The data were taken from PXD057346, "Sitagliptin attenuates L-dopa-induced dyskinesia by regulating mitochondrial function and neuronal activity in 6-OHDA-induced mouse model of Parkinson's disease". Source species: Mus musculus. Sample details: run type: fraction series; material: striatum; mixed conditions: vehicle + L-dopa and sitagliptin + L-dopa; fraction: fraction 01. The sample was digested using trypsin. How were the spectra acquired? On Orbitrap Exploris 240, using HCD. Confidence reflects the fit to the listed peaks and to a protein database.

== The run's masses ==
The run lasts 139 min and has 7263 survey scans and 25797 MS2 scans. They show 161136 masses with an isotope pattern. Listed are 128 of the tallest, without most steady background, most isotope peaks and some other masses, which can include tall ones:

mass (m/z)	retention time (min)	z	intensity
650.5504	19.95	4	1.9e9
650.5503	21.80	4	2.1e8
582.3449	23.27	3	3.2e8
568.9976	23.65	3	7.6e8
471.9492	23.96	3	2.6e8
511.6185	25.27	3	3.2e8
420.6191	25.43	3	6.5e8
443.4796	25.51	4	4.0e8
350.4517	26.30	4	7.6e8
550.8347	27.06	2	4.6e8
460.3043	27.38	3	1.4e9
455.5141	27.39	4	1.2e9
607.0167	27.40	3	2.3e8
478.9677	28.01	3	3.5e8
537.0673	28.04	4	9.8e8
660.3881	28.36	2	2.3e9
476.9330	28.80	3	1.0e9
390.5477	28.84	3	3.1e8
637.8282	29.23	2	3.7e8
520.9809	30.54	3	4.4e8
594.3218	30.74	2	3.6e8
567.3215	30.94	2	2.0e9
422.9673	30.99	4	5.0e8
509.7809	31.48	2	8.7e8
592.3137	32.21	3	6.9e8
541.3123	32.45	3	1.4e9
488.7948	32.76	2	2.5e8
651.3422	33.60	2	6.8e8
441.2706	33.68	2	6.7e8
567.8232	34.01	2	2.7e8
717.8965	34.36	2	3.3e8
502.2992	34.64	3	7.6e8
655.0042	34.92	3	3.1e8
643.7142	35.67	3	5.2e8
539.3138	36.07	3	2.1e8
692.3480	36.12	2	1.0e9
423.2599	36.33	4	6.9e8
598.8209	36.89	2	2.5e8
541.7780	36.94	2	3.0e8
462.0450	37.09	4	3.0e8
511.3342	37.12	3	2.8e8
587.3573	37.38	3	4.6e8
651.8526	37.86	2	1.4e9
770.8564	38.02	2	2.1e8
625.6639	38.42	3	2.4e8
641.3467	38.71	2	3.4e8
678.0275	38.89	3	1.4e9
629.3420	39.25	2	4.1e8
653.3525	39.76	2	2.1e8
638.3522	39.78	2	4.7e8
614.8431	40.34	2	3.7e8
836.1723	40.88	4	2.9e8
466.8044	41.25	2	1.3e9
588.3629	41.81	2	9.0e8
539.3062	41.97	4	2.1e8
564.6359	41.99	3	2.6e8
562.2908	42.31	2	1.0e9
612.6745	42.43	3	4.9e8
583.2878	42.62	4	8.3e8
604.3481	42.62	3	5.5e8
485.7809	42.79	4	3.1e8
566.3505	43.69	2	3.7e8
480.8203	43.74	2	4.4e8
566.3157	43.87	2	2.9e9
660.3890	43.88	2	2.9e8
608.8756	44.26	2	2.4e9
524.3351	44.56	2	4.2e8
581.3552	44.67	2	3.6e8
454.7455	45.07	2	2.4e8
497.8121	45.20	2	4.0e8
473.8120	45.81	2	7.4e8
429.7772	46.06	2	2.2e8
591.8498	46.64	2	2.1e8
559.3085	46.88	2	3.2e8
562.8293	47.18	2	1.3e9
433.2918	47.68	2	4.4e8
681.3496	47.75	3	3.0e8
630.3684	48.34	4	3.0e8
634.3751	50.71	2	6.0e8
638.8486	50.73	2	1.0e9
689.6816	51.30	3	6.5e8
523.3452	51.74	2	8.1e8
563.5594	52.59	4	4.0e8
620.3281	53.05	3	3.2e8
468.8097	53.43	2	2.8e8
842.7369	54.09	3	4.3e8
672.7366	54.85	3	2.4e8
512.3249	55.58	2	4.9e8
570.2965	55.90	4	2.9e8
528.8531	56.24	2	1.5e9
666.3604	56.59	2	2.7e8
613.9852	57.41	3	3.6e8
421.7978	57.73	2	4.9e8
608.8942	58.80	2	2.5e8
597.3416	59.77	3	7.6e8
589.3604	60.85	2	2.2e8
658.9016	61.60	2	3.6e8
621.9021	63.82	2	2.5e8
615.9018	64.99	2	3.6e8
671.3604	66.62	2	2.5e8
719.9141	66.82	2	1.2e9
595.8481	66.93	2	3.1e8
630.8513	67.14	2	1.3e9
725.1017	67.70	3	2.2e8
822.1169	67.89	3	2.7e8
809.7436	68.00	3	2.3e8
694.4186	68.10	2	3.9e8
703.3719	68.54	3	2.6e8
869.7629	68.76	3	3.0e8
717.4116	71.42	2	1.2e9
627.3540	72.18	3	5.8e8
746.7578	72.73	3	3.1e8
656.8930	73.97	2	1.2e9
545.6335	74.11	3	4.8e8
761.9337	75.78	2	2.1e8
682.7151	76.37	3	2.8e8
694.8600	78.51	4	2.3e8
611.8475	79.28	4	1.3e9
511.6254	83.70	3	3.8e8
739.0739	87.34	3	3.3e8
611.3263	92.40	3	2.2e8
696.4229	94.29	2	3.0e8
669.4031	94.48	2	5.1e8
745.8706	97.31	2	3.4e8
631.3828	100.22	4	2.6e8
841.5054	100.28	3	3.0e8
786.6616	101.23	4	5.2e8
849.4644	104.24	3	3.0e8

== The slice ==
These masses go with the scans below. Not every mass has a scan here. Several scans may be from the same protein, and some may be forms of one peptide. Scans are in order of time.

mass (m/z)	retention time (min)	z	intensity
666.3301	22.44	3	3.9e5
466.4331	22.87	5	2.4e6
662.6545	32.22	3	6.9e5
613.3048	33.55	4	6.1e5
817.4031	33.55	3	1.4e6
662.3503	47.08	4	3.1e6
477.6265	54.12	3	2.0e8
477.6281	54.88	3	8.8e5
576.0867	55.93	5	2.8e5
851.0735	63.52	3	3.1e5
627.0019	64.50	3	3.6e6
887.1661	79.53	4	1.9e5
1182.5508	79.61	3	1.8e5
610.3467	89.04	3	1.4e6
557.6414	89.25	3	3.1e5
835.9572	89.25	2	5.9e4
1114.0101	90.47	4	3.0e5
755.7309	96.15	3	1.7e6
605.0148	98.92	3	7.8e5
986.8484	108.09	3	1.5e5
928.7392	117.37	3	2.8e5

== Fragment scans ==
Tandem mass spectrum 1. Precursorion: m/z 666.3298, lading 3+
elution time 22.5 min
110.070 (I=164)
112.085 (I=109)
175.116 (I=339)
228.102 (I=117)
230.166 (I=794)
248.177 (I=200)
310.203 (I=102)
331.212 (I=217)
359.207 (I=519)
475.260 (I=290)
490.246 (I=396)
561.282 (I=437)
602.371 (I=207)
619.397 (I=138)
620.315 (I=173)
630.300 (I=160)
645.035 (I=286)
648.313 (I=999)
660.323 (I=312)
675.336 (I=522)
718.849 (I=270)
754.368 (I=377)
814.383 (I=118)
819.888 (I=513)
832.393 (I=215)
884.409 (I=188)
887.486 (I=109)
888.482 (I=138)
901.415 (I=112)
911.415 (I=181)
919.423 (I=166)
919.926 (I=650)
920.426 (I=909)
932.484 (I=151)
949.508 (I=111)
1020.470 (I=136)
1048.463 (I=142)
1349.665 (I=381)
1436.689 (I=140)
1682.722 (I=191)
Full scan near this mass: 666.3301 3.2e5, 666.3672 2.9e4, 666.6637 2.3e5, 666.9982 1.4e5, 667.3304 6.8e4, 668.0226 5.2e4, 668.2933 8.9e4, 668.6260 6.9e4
Peak labels: imm R-NH3 112.085, y1 175.116, intact tag 230.166, y3++ 310.203, a1 331.212, b1 359.207, y6++ 475.260, b2 490.246, b3 561.282, y3-NH3 602.371, y3 619.397, a4 620.315, b4-H2O 630.300, b4 648.313, parent-H2O+++ 660.323, y10++ 675.336, y11++ 718.849, y12++ 754.368, b6-H2O 814.383, y13++ 819.888, b6 832.393, b7-H2O 901.415, b7 919.423, y6-NH3 932.484, y6 949.508, a8 1020.470, b8 1048.463, y10 1349.665, y11 1436.689
Peptide call: [TMT6plex]-EMASPSSESNESK[TMT6plex]R
Conf.: near certain

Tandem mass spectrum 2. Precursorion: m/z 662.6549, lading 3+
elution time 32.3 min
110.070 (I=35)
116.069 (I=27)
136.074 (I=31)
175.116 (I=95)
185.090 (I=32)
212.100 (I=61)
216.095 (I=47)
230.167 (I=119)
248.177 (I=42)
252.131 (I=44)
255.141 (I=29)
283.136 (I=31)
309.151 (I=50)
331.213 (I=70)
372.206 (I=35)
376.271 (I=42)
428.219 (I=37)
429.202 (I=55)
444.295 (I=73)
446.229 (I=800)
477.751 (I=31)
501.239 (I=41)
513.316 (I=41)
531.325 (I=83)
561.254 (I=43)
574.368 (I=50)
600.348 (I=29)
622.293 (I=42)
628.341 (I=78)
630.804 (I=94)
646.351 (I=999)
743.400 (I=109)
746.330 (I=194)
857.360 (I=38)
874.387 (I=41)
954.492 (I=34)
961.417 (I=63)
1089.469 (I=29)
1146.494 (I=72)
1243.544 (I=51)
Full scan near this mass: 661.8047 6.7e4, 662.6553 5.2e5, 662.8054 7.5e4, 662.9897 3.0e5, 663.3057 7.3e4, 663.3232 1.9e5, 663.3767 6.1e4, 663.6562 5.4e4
Peak labels: y1 175.116, int(PS) 185.090, int(PGG) 212.100, int(SQ) 216.095, intact tag 230.167, int(PPG) 252.131, int(PGGA) 283.136, int(PPGG) 309.151, b1 331.213, y4-H2O 428.219, y4-NH3 429.202, b2 444.295, y4 446.229, b3-H2O 513.316, b3 531.325, y5 561.254, b4-H2O 628.341, b4 646.351, b5 743.400, y7 746.330, y8-NH3 857.360, y8 874.387, b8 954.492, y9 961.417, y11 1089.469, y12 1146.494, y13 1243.544
Peptide call: [TMT6plex]-TLSDPPGGASQGQDPSSR
Conf.: near certain

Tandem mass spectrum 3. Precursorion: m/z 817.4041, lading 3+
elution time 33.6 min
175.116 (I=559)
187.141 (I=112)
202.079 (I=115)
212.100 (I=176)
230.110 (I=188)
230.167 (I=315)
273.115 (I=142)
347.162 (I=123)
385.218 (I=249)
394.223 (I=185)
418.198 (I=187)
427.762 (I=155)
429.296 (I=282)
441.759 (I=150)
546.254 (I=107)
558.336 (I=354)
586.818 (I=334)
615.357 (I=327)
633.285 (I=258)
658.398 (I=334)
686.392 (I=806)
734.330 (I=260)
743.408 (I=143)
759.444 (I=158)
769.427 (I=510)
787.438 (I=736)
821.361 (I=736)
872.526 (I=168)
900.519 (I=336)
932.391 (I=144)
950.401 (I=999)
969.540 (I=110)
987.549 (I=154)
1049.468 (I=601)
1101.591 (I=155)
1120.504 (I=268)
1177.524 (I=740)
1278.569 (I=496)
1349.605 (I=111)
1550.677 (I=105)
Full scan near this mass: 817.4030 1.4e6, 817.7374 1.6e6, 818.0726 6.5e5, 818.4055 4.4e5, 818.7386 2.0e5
Peak labels: y1 175.116, int(SN) 202.079, int(GAT-H2O) 212.100, int(GAT) 230.110, intact tag 230.167, y2-NH3 273.115, y3 347.162, b6-H2O++ 385.218, b6++ 394.223, y4 418.198, b2 429.296, b7-H2O++ 441.759, y5 546.254, b3 558.336, b10++ 586.818, b4 615.357, y6 633.285, a5 658.398, b5 686.392, y7 734.330, a6 759.444, b6-H2O 769.427, b6 787.438, y8 821.361, a7 872.526, b7 900.519, y9-H2O 932.391, y9 950.401, b8-H2O 969.540, b8 987.549, y10 1049.468, b9 1101.591, y11 1120.504, y12 1177.524, y13 1278.569, y14 1349.605, y16 1550.677
Peptide call: K[TMT6plex]AEGATLSNATGAVESTSQAGDR
Conf.: near certain

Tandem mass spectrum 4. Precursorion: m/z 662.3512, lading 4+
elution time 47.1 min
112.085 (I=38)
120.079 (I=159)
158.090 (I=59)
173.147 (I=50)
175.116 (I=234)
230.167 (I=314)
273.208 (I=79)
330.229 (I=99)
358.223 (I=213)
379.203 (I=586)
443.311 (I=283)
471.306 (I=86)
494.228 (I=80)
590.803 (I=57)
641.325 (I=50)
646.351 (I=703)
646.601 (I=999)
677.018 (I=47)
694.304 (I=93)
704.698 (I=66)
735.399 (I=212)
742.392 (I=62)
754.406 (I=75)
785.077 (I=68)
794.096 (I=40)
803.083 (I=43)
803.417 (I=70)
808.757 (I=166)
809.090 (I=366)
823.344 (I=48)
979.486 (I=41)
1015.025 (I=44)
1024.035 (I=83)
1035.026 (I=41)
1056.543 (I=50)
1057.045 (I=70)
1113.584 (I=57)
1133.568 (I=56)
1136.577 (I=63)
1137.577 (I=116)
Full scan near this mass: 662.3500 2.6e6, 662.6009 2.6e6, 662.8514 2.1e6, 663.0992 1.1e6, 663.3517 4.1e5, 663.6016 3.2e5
Peak labels: imm R-NH3 112.085, imm F 120.079, y1-NH3 158.090, y1 175.116, intact tag 230.167, a1 330.229, b1 358.223, y3 379.203, a2 443.311, b2 471.306, y4 494.228, y8++ 590.803, y9++ 641.325, parent-CH4SO++++ 646.351, parent-CH4SO++++ iso1 646.601, y14+++ 677.018, y6 694.304, y7 823.344, y14++ 1015.025, y16-NH3++ 1136.577
Peptide call: [TMT6plex]-QIM[Oxidation]GGFK[TMT6plex]ETK[TMT6plex]EAEDGFR
Conf.: near certain

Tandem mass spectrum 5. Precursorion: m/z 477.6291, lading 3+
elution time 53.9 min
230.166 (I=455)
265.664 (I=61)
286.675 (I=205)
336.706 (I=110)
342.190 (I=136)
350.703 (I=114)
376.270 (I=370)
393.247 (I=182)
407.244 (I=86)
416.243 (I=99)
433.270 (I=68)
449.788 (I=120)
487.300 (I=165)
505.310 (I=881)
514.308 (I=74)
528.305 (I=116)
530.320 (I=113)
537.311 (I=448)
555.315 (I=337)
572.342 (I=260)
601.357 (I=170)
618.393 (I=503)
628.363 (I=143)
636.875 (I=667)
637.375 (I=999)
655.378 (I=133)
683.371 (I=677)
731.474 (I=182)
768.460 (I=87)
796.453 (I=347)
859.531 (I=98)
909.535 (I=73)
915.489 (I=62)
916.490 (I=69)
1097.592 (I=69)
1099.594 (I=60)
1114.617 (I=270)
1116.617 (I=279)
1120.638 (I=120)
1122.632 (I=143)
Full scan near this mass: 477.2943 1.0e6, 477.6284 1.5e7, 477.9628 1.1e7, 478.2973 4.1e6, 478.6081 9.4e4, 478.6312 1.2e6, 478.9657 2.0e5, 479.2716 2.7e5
Peak labels: intact tag 230.166, b2++ 286.675, b3-NH3++ 342.190, b3++ 350.703, y1 376.270, b4++ 407.244, b1 416.243, y2-H2O 487.300, y2 505.310, b6++ 528.305, b2-NH3 555.315, b2 572.342, y3 618.393, b3-NH3 683.371, y4 731.474, b4-NH3 796.453, y5 859.531, b5-NH3 909.535
Peptide call: [TMT6plex]-WRQLIEK[TMT6plex]
Conf.: near certain

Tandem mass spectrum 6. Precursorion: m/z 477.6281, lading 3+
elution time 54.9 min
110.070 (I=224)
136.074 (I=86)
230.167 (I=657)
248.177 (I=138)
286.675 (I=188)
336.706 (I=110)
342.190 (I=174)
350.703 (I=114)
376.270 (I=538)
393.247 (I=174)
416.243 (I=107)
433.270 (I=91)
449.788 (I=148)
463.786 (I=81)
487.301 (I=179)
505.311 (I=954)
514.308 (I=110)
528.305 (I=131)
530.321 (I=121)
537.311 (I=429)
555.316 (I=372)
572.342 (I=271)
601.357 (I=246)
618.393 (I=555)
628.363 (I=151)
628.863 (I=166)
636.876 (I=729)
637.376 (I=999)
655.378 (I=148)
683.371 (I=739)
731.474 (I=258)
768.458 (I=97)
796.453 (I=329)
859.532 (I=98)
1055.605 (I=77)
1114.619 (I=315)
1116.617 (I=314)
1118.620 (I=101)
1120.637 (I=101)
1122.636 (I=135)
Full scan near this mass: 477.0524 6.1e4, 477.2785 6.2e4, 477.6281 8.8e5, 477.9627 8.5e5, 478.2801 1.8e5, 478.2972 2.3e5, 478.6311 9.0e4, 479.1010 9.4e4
Same precursor as scan 5. The peaks in common include that scan's b2++, b3++, b6++, y1, y2, y3, y4 and y5.
Peak labels: intact tag 230.167, b2++ 286.675, b3-NH3++ 342.190, b3++ 350.703, y1 376.270, b1 416.243, b5++ 463.786, y2-H2O 487.301, y2 505.311, b6++ 528.305, b2-NH3 555.316, b2 572.342, y3 618.393, b3-NH3 683.371, y4 731.474, b4-NH3 796.453, y5 859.532, b6 1055.605
Peptide call: [TMT6plex]-WRQLIEK[TMT6plex]
Conf.: near certain

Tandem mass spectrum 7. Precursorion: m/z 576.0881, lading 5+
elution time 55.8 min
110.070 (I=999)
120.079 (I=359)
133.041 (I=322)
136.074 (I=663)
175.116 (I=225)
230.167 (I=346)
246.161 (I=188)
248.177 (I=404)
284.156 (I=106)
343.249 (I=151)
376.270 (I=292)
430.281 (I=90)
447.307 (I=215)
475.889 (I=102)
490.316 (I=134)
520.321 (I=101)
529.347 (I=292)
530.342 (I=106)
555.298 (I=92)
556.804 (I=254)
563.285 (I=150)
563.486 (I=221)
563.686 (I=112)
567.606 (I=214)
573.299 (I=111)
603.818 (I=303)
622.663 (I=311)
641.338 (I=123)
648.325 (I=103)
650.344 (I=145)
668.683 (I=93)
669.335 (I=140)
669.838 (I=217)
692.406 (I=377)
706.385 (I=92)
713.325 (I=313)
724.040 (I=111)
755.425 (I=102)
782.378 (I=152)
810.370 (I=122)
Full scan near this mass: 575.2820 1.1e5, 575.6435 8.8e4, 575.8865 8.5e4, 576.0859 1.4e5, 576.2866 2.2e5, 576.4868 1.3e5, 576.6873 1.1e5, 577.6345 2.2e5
Peak labels: imm H 110.070, imm C(cam) 133.041, intact tag 230.167, b1 343.249, y1 376.270, a2 430.281, y2 447.307, b10+++ 475.889, b3 573.299, y8++ 603.818, y9++ 669.335, y9++ iso1 669.838, b10++ 713.325, b18+++ 810.370
Peptide call: [TMT6plex]-IDDGHRLC[Carbamidomethyl]NDLMSC[Carbamidomethyl]VQERAK[TMT6plex] as its M+1 isotope
Conf.: likely

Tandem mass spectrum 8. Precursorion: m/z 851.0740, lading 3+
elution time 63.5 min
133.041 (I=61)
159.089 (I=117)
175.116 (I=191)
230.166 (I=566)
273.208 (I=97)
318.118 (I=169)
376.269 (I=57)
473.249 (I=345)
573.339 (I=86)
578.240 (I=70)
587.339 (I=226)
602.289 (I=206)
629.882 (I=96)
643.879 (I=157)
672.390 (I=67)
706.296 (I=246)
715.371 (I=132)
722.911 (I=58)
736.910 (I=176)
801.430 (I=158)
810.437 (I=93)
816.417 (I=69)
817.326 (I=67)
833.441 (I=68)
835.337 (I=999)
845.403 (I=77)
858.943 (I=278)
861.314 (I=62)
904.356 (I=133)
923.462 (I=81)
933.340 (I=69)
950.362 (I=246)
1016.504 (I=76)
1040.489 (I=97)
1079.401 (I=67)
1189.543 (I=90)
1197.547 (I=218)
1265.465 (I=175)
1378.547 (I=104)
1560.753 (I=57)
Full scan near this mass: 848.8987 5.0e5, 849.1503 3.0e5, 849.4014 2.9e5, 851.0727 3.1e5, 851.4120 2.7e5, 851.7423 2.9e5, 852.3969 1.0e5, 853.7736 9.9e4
Peak labels: imm C(cam) 133.041, imm W 159.089, y1 175.116, intact tag 230.166, a1 273.208, y2-NH3 318.118, b3 473.249, y4 578.240, b7++ 587.339, b4 602.289, b8++ 643.879, b9++ 672.390, y5 706.296, b5 715.371, b10++ 736.910, b11++ 801.430, b6 816.417, y6-H2O 817.326, y6 835.337, parent-NH3+++ 845.403, b12++ 858.943, b13++ 923.462, y7-NH3 933.340, y7 950.362, y8 1079.401, y10 1265.465, y11 1378.547
Peptide call: [TMT6plex]-AGDELTK[TMT6plex]LGEEDEQGWC[Carbamidomethyl]R
Conf.: near certain

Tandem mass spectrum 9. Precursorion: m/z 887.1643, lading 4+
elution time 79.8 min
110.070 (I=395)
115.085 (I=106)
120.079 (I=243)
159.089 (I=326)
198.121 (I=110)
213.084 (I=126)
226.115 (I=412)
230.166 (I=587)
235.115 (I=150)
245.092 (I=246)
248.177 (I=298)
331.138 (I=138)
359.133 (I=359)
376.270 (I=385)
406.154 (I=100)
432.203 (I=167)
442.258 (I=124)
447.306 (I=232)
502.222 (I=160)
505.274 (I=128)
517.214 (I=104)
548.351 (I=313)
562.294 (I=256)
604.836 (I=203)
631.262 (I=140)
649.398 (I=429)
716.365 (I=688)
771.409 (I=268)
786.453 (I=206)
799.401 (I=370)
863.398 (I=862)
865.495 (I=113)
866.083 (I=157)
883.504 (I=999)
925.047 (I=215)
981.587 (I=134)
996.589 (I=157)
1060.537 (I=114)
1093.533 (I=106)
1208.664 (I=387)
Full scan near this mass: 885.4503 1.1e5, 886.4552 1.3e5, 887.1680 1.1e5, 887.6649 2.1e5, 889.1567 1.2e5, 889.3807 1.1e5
Peak labels: imm H 110.070, imm F 120.079, imm W 159.089, int(PQ-CO) 198.121, int(PD) 213.084, int(PQ) 226.115, intact tag 230.166, int(PH) 235.115, int(M[Oxidation]P) 245.092, int(PM[Oxidation]N) 359.133, y1 376.270, int(FEE) 406.154, y6++ 442.258, y2 447.306, int(PQFE) 502.222, b3 505.274, y3 548.351, b4 562.294, y9++ 604.836, int(PQFEE) 631.262, y4 649.398, b6 716.365, y5 786.453, b7-CH4SO 799.401, b7 863.398, y6-H2O 865.495, y6 883.504, y7 996.589, y9 1208.664
Peptide call: [TMT6plex]-STSGPGM[Oxidation]PM[Oxidation]NWPQFEEWNPDLPHTTAK[TMT6plex]
Conf.: very likely

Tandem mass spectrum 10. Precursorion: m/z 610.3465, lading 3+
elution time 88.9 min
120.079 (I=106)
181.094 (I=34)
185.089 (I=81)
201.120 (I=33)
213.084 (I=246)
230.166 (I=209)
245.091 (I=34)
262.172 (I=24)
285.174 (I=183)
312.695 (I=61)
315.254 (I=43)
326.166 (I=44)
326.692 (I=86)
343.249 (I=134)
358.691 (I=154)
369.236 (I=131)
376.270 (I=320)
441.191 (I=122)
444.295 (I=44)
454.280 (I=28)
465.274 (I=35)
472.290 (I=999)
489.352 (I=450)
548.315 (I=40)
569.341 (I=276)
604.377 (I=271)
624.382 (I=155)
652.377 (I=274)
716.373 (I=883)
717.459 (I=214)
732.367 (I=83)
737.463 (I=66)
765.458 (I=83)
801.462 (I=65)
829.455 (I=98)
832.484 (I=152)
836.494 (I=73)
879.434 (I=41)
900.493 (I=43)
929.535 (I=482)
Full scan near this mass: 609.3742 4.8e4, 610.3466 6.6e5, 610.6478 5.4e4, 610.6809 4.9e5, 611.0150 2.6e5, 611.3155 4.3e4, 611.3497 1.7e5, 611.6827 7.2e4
Peak labels: int(PD-CO) 185.089, int(PD) 213.084, intact tag 230.166, int(PM[Oxidation]) 245.091, a1 315.254, int(PDL) 326.166, b1 343.249, y1 376.270, int(PDLD) 441.191, a2 444.295, b2-H2O 454.280, y6++ 465.274, b2 472.290, y2 489.352, b3 569.341, y3 604.377, b4-CH4SO 652.377, b4 716.373, y4 717.459, b5-CH4SO 765.458, a5 801.462, b5 829.455, y5 832.484, b6-CH4SO 836.494, b6 900.493, y6 929.535
Peptide call: [TMT6plex]-LEPM[Oxidation]IAPDLDLK[TMT6plex]
Conf.: near certain

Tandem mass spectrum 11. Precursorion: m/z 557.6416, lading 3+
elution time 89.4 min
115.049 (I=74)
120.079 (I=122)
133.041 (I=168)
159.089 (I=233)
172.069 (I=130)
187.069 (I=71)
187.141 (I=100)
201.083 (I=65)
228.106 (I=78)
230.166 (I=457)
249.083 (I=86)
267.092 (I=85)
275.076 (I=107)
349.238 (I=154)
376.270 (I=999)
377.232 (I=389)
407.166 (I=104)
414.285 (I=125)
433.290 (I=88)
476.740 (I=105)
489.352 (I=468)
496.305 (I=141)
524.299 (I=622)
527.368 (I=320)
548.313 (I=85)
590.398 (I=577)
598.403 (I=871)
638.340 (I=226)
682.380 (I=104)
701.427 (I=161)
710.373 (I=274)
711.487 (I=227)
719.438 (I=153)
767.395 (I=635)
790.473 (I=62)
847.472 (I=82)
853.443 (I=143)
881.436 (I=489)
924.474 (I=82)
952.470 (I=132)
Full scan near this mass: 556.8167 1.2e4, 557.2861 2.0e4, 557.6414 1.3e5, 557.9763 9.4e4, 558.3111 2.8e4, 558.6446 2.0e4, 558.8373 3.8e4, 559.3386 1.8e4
Peak labels: imm F 120.079, imm W 159.089, int(GN) 172.069, int(AE) 201.083, intact tag 230.166, a1 349.238, y1 376.270, b1 377.232, y2 489.352, a2 496.305, b2 524.299, y3 590.398, a3 682.380, y4-H2O 701.427, b3 710.373, y4 719.438, b4 767.395, y5 790.473, a5 853.443, b5 881.436, a6 924.474, b6 952.470
Peptide call: [TMT6plex]-FFWGNAETLK[TMT6plex]
Conf.: near certain

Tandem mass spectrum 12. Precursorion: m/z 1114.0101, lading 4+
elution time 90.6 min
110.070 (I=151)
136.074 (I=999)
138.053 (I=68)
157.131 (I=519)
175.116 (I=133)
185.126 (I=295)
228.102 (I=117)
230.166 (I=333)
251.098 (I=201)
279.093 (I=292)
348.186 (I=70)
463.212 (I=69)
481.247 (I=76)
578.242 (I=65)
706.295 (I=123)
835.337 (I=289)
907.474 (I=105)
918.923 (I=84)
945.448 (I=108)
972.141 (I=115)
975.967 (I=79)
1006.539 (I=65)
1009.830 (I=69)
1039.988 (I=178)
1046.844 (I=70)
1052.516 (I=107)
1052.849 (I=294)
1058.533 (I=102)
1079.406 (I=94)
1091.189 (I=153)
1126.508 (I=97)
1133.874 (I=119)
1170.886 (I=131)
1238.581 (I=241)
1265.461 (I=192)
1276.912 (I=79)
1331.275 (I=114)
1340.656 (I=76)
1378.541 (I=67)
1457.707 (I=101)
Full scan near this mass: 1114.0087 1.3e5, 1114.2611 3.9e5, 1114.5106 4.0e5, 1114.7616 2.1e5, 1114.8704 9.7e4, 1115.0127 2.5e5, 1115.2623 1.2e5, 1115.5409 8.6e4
Compared with scan 8, the neutral mass is about 1901.81 Da heavier. Recurring here: that scan's y1, y4, y5, y6, y8, y10 and y11.
Peak labels: imm Y 136.074, a2 157.131, y1 175.116, b2 185.126, intact tag 230.166, int(YD-CO) 251.098, int(YD) 279.093, b3 348.186, b4 463.212, y4 578.242, y5 706.295, y6 835.337, y13++ 918.923, y15++ 1039.988, y23+++ 1052.516, y23+++ iso1 1052.849, y8 1079.406, y10 1265.461, y11 1378.541
Peptide call: ALYDYDGQEQDELSFK[TMT6plex]AGDELTK[TMT6plex]LGEEDEQGWC[Carbamidomethyl]R
Conf.: very likely

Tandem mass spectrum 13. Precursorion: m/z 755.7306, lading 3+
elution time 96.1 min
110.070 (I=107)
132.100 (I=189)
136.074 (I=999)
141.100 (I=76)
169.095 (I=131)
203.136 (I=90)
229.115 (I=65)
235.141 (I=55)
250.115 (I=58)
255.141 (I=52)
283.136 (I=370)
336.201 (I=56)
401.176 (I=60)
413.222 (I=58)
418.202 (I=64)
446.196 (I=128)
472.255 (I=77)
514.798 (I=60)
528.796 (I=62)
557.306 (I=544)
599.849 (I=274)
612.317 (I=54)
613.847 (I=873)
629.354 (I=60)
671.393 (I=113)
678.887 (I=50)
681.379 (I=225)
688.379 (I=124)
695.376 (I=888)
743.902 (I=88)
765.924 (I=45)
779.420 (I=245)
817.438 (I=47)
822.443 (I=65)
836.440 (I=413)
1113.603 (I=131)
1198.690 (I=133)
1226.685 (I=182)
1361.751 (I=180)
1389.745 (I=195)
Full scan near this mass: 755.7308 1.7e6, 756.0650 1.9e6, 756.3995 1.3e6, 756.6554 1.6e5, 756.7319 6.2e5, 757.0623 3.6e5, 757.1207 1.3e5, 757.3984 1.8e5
Peak labels: y1 132.100, imm Y 136.074, int(PA-CO) 141.100, int(PA) 169.095, y2 203.136, int(LD) 229.115, int(PAN) 283.136, b4++ 336.201, int(YPAN) 446.196, b7++ 472.255, b8++ 528.796, b9++ 557.306, b10++ 613.847, b4 671.393, b11++ 695.376, b12++ 743.902, b13++ 779.420, b14++ 836.440, b9 1113.603, a10 1198.690, b10 1226.685, a11 1361.751, b11 1389.745
Peptide call: [TMT6plex]-GRLDSGQLGLYPANYVEAI
Conf.: near certain

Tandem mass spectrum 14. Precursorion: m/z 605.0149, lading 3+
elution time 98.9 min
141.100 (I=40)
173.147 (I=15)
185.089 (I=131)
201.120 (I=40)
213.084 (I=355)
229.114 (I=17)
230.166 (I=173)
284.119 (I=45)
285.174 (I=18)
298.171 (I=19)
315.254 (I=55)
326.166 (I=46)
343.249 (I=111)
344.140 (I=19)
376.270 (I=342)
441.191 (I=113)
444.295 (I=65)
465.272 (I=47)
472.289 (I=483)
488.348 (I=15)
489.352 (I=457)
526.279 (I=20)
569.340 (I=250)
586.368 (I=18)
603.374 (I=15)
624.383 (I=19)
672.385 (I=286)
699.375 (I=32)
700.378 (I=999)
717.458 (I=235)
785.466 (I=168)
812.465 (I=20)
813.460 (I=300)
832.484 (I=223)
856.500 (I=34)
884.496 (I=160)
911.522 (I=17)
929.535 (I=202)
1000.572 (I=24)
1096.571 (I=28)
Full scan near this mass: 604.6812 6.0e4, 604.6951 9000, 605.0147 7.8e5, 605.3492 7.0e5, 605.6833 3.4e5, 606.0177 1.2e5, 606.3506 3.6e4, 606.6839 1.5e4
Against scan 10, the neutral mass is about 15.99 Da lighter. Recurring here: that scan's b2, b3, y1, y2, y4, y5, y6 and y6++. Moved by the same mass: scan 10's b4 to 700.378, b5 to 813.460, b6 to 884.496.
Peak labels: int(PD-CO) 185.089, int(DL-CO) 201.120, int(PD) 213.084, int(DL) 229.114, intact tag 230.166, int(APD) 284.119, a1 315.254, int(PDL) 326.166, b1 343.249, int(DLD) 344.140, y1 376.270, int(PDLD) 441.191, a2 444.295, y6++ 465.272, b2 472.289, y2 489.352, b3 569.340, y3-H2O 586.368, a4 672.385, b4 700.378, y4 717.458, a5 785.466, b5 813.460, y5 832.484, a6 856.500, b6 884.496, y6-H2O 911.522, y6 929.535, y7 1000.572, b8 1096.571
Peptide call: [TMT6plex]-LEPMIAPDLDLK[TMT6plex]
Conf.: near certain

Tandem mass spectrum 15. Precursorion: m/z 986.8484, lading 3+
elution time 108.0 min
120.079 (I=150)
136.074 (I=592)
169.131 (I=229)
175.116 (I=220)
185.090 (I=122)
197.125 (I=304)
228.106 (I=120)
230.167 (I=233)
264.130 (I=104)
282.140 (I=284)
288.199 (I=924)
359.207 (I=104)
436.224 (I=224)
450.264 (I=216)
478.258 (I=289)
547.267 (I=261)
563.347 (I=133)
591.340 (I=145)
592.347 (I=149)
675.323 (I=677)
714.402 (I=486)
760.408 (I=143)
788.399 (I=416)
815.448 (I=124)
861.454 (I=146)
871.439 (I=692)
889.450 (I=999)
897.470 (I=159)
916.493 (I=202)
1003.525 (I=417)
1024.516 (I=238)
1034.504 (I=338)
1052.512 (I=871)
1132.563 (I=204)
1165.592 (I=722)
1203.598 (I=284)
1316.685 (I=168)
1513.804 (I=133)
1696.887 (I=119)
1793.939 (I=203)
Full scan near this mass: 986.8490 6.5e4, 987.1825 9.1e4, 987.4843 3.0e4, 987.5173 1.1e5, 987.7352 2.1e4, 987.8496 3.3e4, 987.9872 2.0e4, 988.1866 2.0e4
Peak labels: imm Y 136.074, int(PV-CO) 169.131, y1 175.116, int(PS) 185.090, int(PV) 197.125, intact tag 230.167, int(PPS-H2O) 264.130, int(PPS) 282.140, y2 288.199, b1 359.207, int(PPSPV) 478.258, b3 547.267, int(PPSPVL) 591.340, b4 675.323, y6 714.402, a5 760.408, b5 788.399, y7 815.448, a6 861.454, b6-H2O 871.439, b6 889.450, y17++ 897.470, y8 916.493, y9 1003.525, a7 1024.516, b7-H2O 1034.504, b7 1052.512, y10 1132.563, b8 1165.592, y11 1203.598, y12 1316.685, y16 1696.887, y17 1793.939
Peptide call: [TMT6plex]-EGMQLTYLPPSPVLAESTTPITDIR
Conf.: near certain

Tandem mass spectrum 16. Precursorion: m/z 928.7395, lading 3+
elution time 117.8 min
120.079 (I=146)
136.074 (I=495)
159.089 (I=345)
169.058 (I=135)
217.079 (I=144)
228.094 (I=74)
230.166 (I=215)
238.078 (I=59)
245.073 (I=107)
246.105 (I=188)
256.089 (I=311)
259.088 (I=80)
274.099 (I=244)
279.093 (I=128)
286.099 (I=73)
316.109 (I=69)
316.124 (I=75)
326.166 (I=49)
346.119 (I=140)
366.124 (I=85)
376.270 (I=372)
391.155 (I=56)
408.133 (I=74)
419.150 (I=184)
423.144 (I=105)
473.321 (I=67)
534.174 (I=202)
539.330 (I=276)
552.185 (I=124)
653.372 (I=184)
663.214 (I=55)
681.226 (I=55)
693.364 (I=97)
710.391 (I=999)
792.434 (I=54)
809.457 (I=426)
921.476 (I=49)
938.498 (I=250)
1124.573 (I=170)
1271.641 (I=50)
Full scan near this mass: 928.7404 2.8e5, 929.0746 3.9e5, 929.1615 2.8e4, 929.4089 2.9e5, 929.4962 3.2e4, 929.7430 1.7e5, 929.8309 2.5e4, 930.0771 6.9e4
Peak labels: imm F 120.079, imm Y 136.074, imm W 159.089, b2-H2O 169.058, int(SE) 217.079, intact tag 230.166, int(DE) 245.073, a3 246.105, b3-H2O 256.089, int(EE) 259.088, b3 274.099, int(YD) 279.093, int(DEA) 316.109, int(WE) 316.124, int(SEE) 346.119, int(SYD) 366.124, y1 376.270, int(YDE) 408.133, b4-H2O 419.150, int(GSYD) 423.144, b5-H2O 534.174, y2 539.330, b5 552.185, y3 653.372, b6-H2O 663.214, b6 681.226, y4-NH3 693.364, y4 710.391, y5-NH3 792.434, y5 809.457, y6-NH3 921.476, y6 938.498, y7 1124.573, y8 1271.641
Peptide call: [Acetyl]-SGSYDEASEEITDSFWEVGNYK[TMT6plex]
Conf.: near certain

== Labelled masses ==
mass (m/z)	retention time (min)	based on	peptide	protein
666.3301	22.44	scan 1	[TMT6plex]-EMASPSSESNESK[TMT6plex]R	Sec23ip
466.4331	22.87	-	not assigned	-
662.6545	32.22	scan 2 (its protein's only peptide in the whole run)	[TMT6plex]-TLSDPPGGASQGQDPSSR	Carmil3 (rests on one peptide)
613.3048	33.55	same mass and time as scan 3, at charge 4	K[TMT6plex]AEGATLSNATGAVESTSQAGDR	Pacsin1
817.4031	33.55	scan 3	K[TMT6plex]AEGATLSNATGAVESTSQAGDR	Pacsin1
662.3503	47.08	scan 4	[TMT6plex]-QIM[Oxidation]GGFK[TMT6plex]ETK[TMT6plex]EAEDGFR	Pacsin1
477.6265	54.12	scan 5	[TMT6plex]-WRQLIEK[TMT6plex]	Pacsin1
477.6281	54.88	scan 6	[TMT6plex]-WRQLIEK[TMT6plex]	Pacsin1
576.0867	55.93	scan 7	[TMT6plex]-IDDGHRLC[Carbamidomethyl]NDLMSC[Carbamidomethyl]VQERAK[TMT6plex] as its M+1 isotope (uncertain)	Pacsin1, if the peptide is right
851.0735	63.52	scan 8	[TMT6plex]-AGDELTK[TMT6plex]LGEEDEQGWC[Carbamidomethyl]R	Pacsin1
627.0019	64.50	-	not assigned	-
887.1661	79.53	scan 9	[TMT6plex]-STSGPGM[Oxidation]PM[Oxidation]NWPQFEEWNPDLPHTTAK[TMT6plex]	Pacsin1
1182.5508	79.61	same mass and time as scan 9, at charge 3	[TMT6plex]-STSGPGM[Oxidation]PM[Oxidation]NWPQFEEWNPDLPHTTAK[TMT6plex]	Pacsin1
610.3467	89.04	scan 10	[TMT6plex]-LEPM[Oxidation]IAPDLDLK[TMT6plex]	Sec23ip
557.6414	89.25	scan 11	[TMT6plex]-FFWGNAETLK[TMT6plex]	Nrdc
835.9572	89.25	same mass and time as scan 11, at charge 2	[TMT6plex]-FFWGNAETLK[TMT6plex]	Nrdc
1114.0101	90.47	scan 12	ALYDYDGQEQDELSFK[TMT6plex]AGDELTK[TMT6plex]LGEEDEQGWC[Carbamidomethyl]R	Pacsin1
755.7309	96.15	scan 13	[TMT6plex]-GRLDSGQLGLYPANYVEAI	Pacsin1
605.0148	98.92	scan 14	[TMT6plex]-LEPMIAPDLDLK[TMT6plex]	Sec23ip
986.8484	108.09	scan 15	[TMT6plex]-EGMQLTYLPPSPVLAESTTPITDIR	Nrdc
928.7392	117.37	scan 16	[Acetyl]-SGSYDEASEEITDSFWEVGNYK[TMT6plex]	Pacsin1

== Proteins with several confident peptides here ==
- Scans 1, 10 and 14: 2 peptides of SEC23-interacting protein (Sec23ip, Q6NZC7). These scans cover residues 732-745 and 829-840 of its 998 residues.
- Scans 3, 4, 5, 6, 8, 9, 12, 13 and 16: 8 peptides of Protein kinase C and casein kinase substrate in neurons protein 1 (Pacsin1, Q61644). These scans cover residues 2-23, 64-70, 121-137, 286-312, 319-341 and 389-441 of its 441 residues. Scan 7 may belong here too.
- Scans 11 and 15: 2 peptides of Nardilysin (Nrdc, Q8BHG1). These scans cover residues 354-363 and 1121-1145 of its 1161 residues.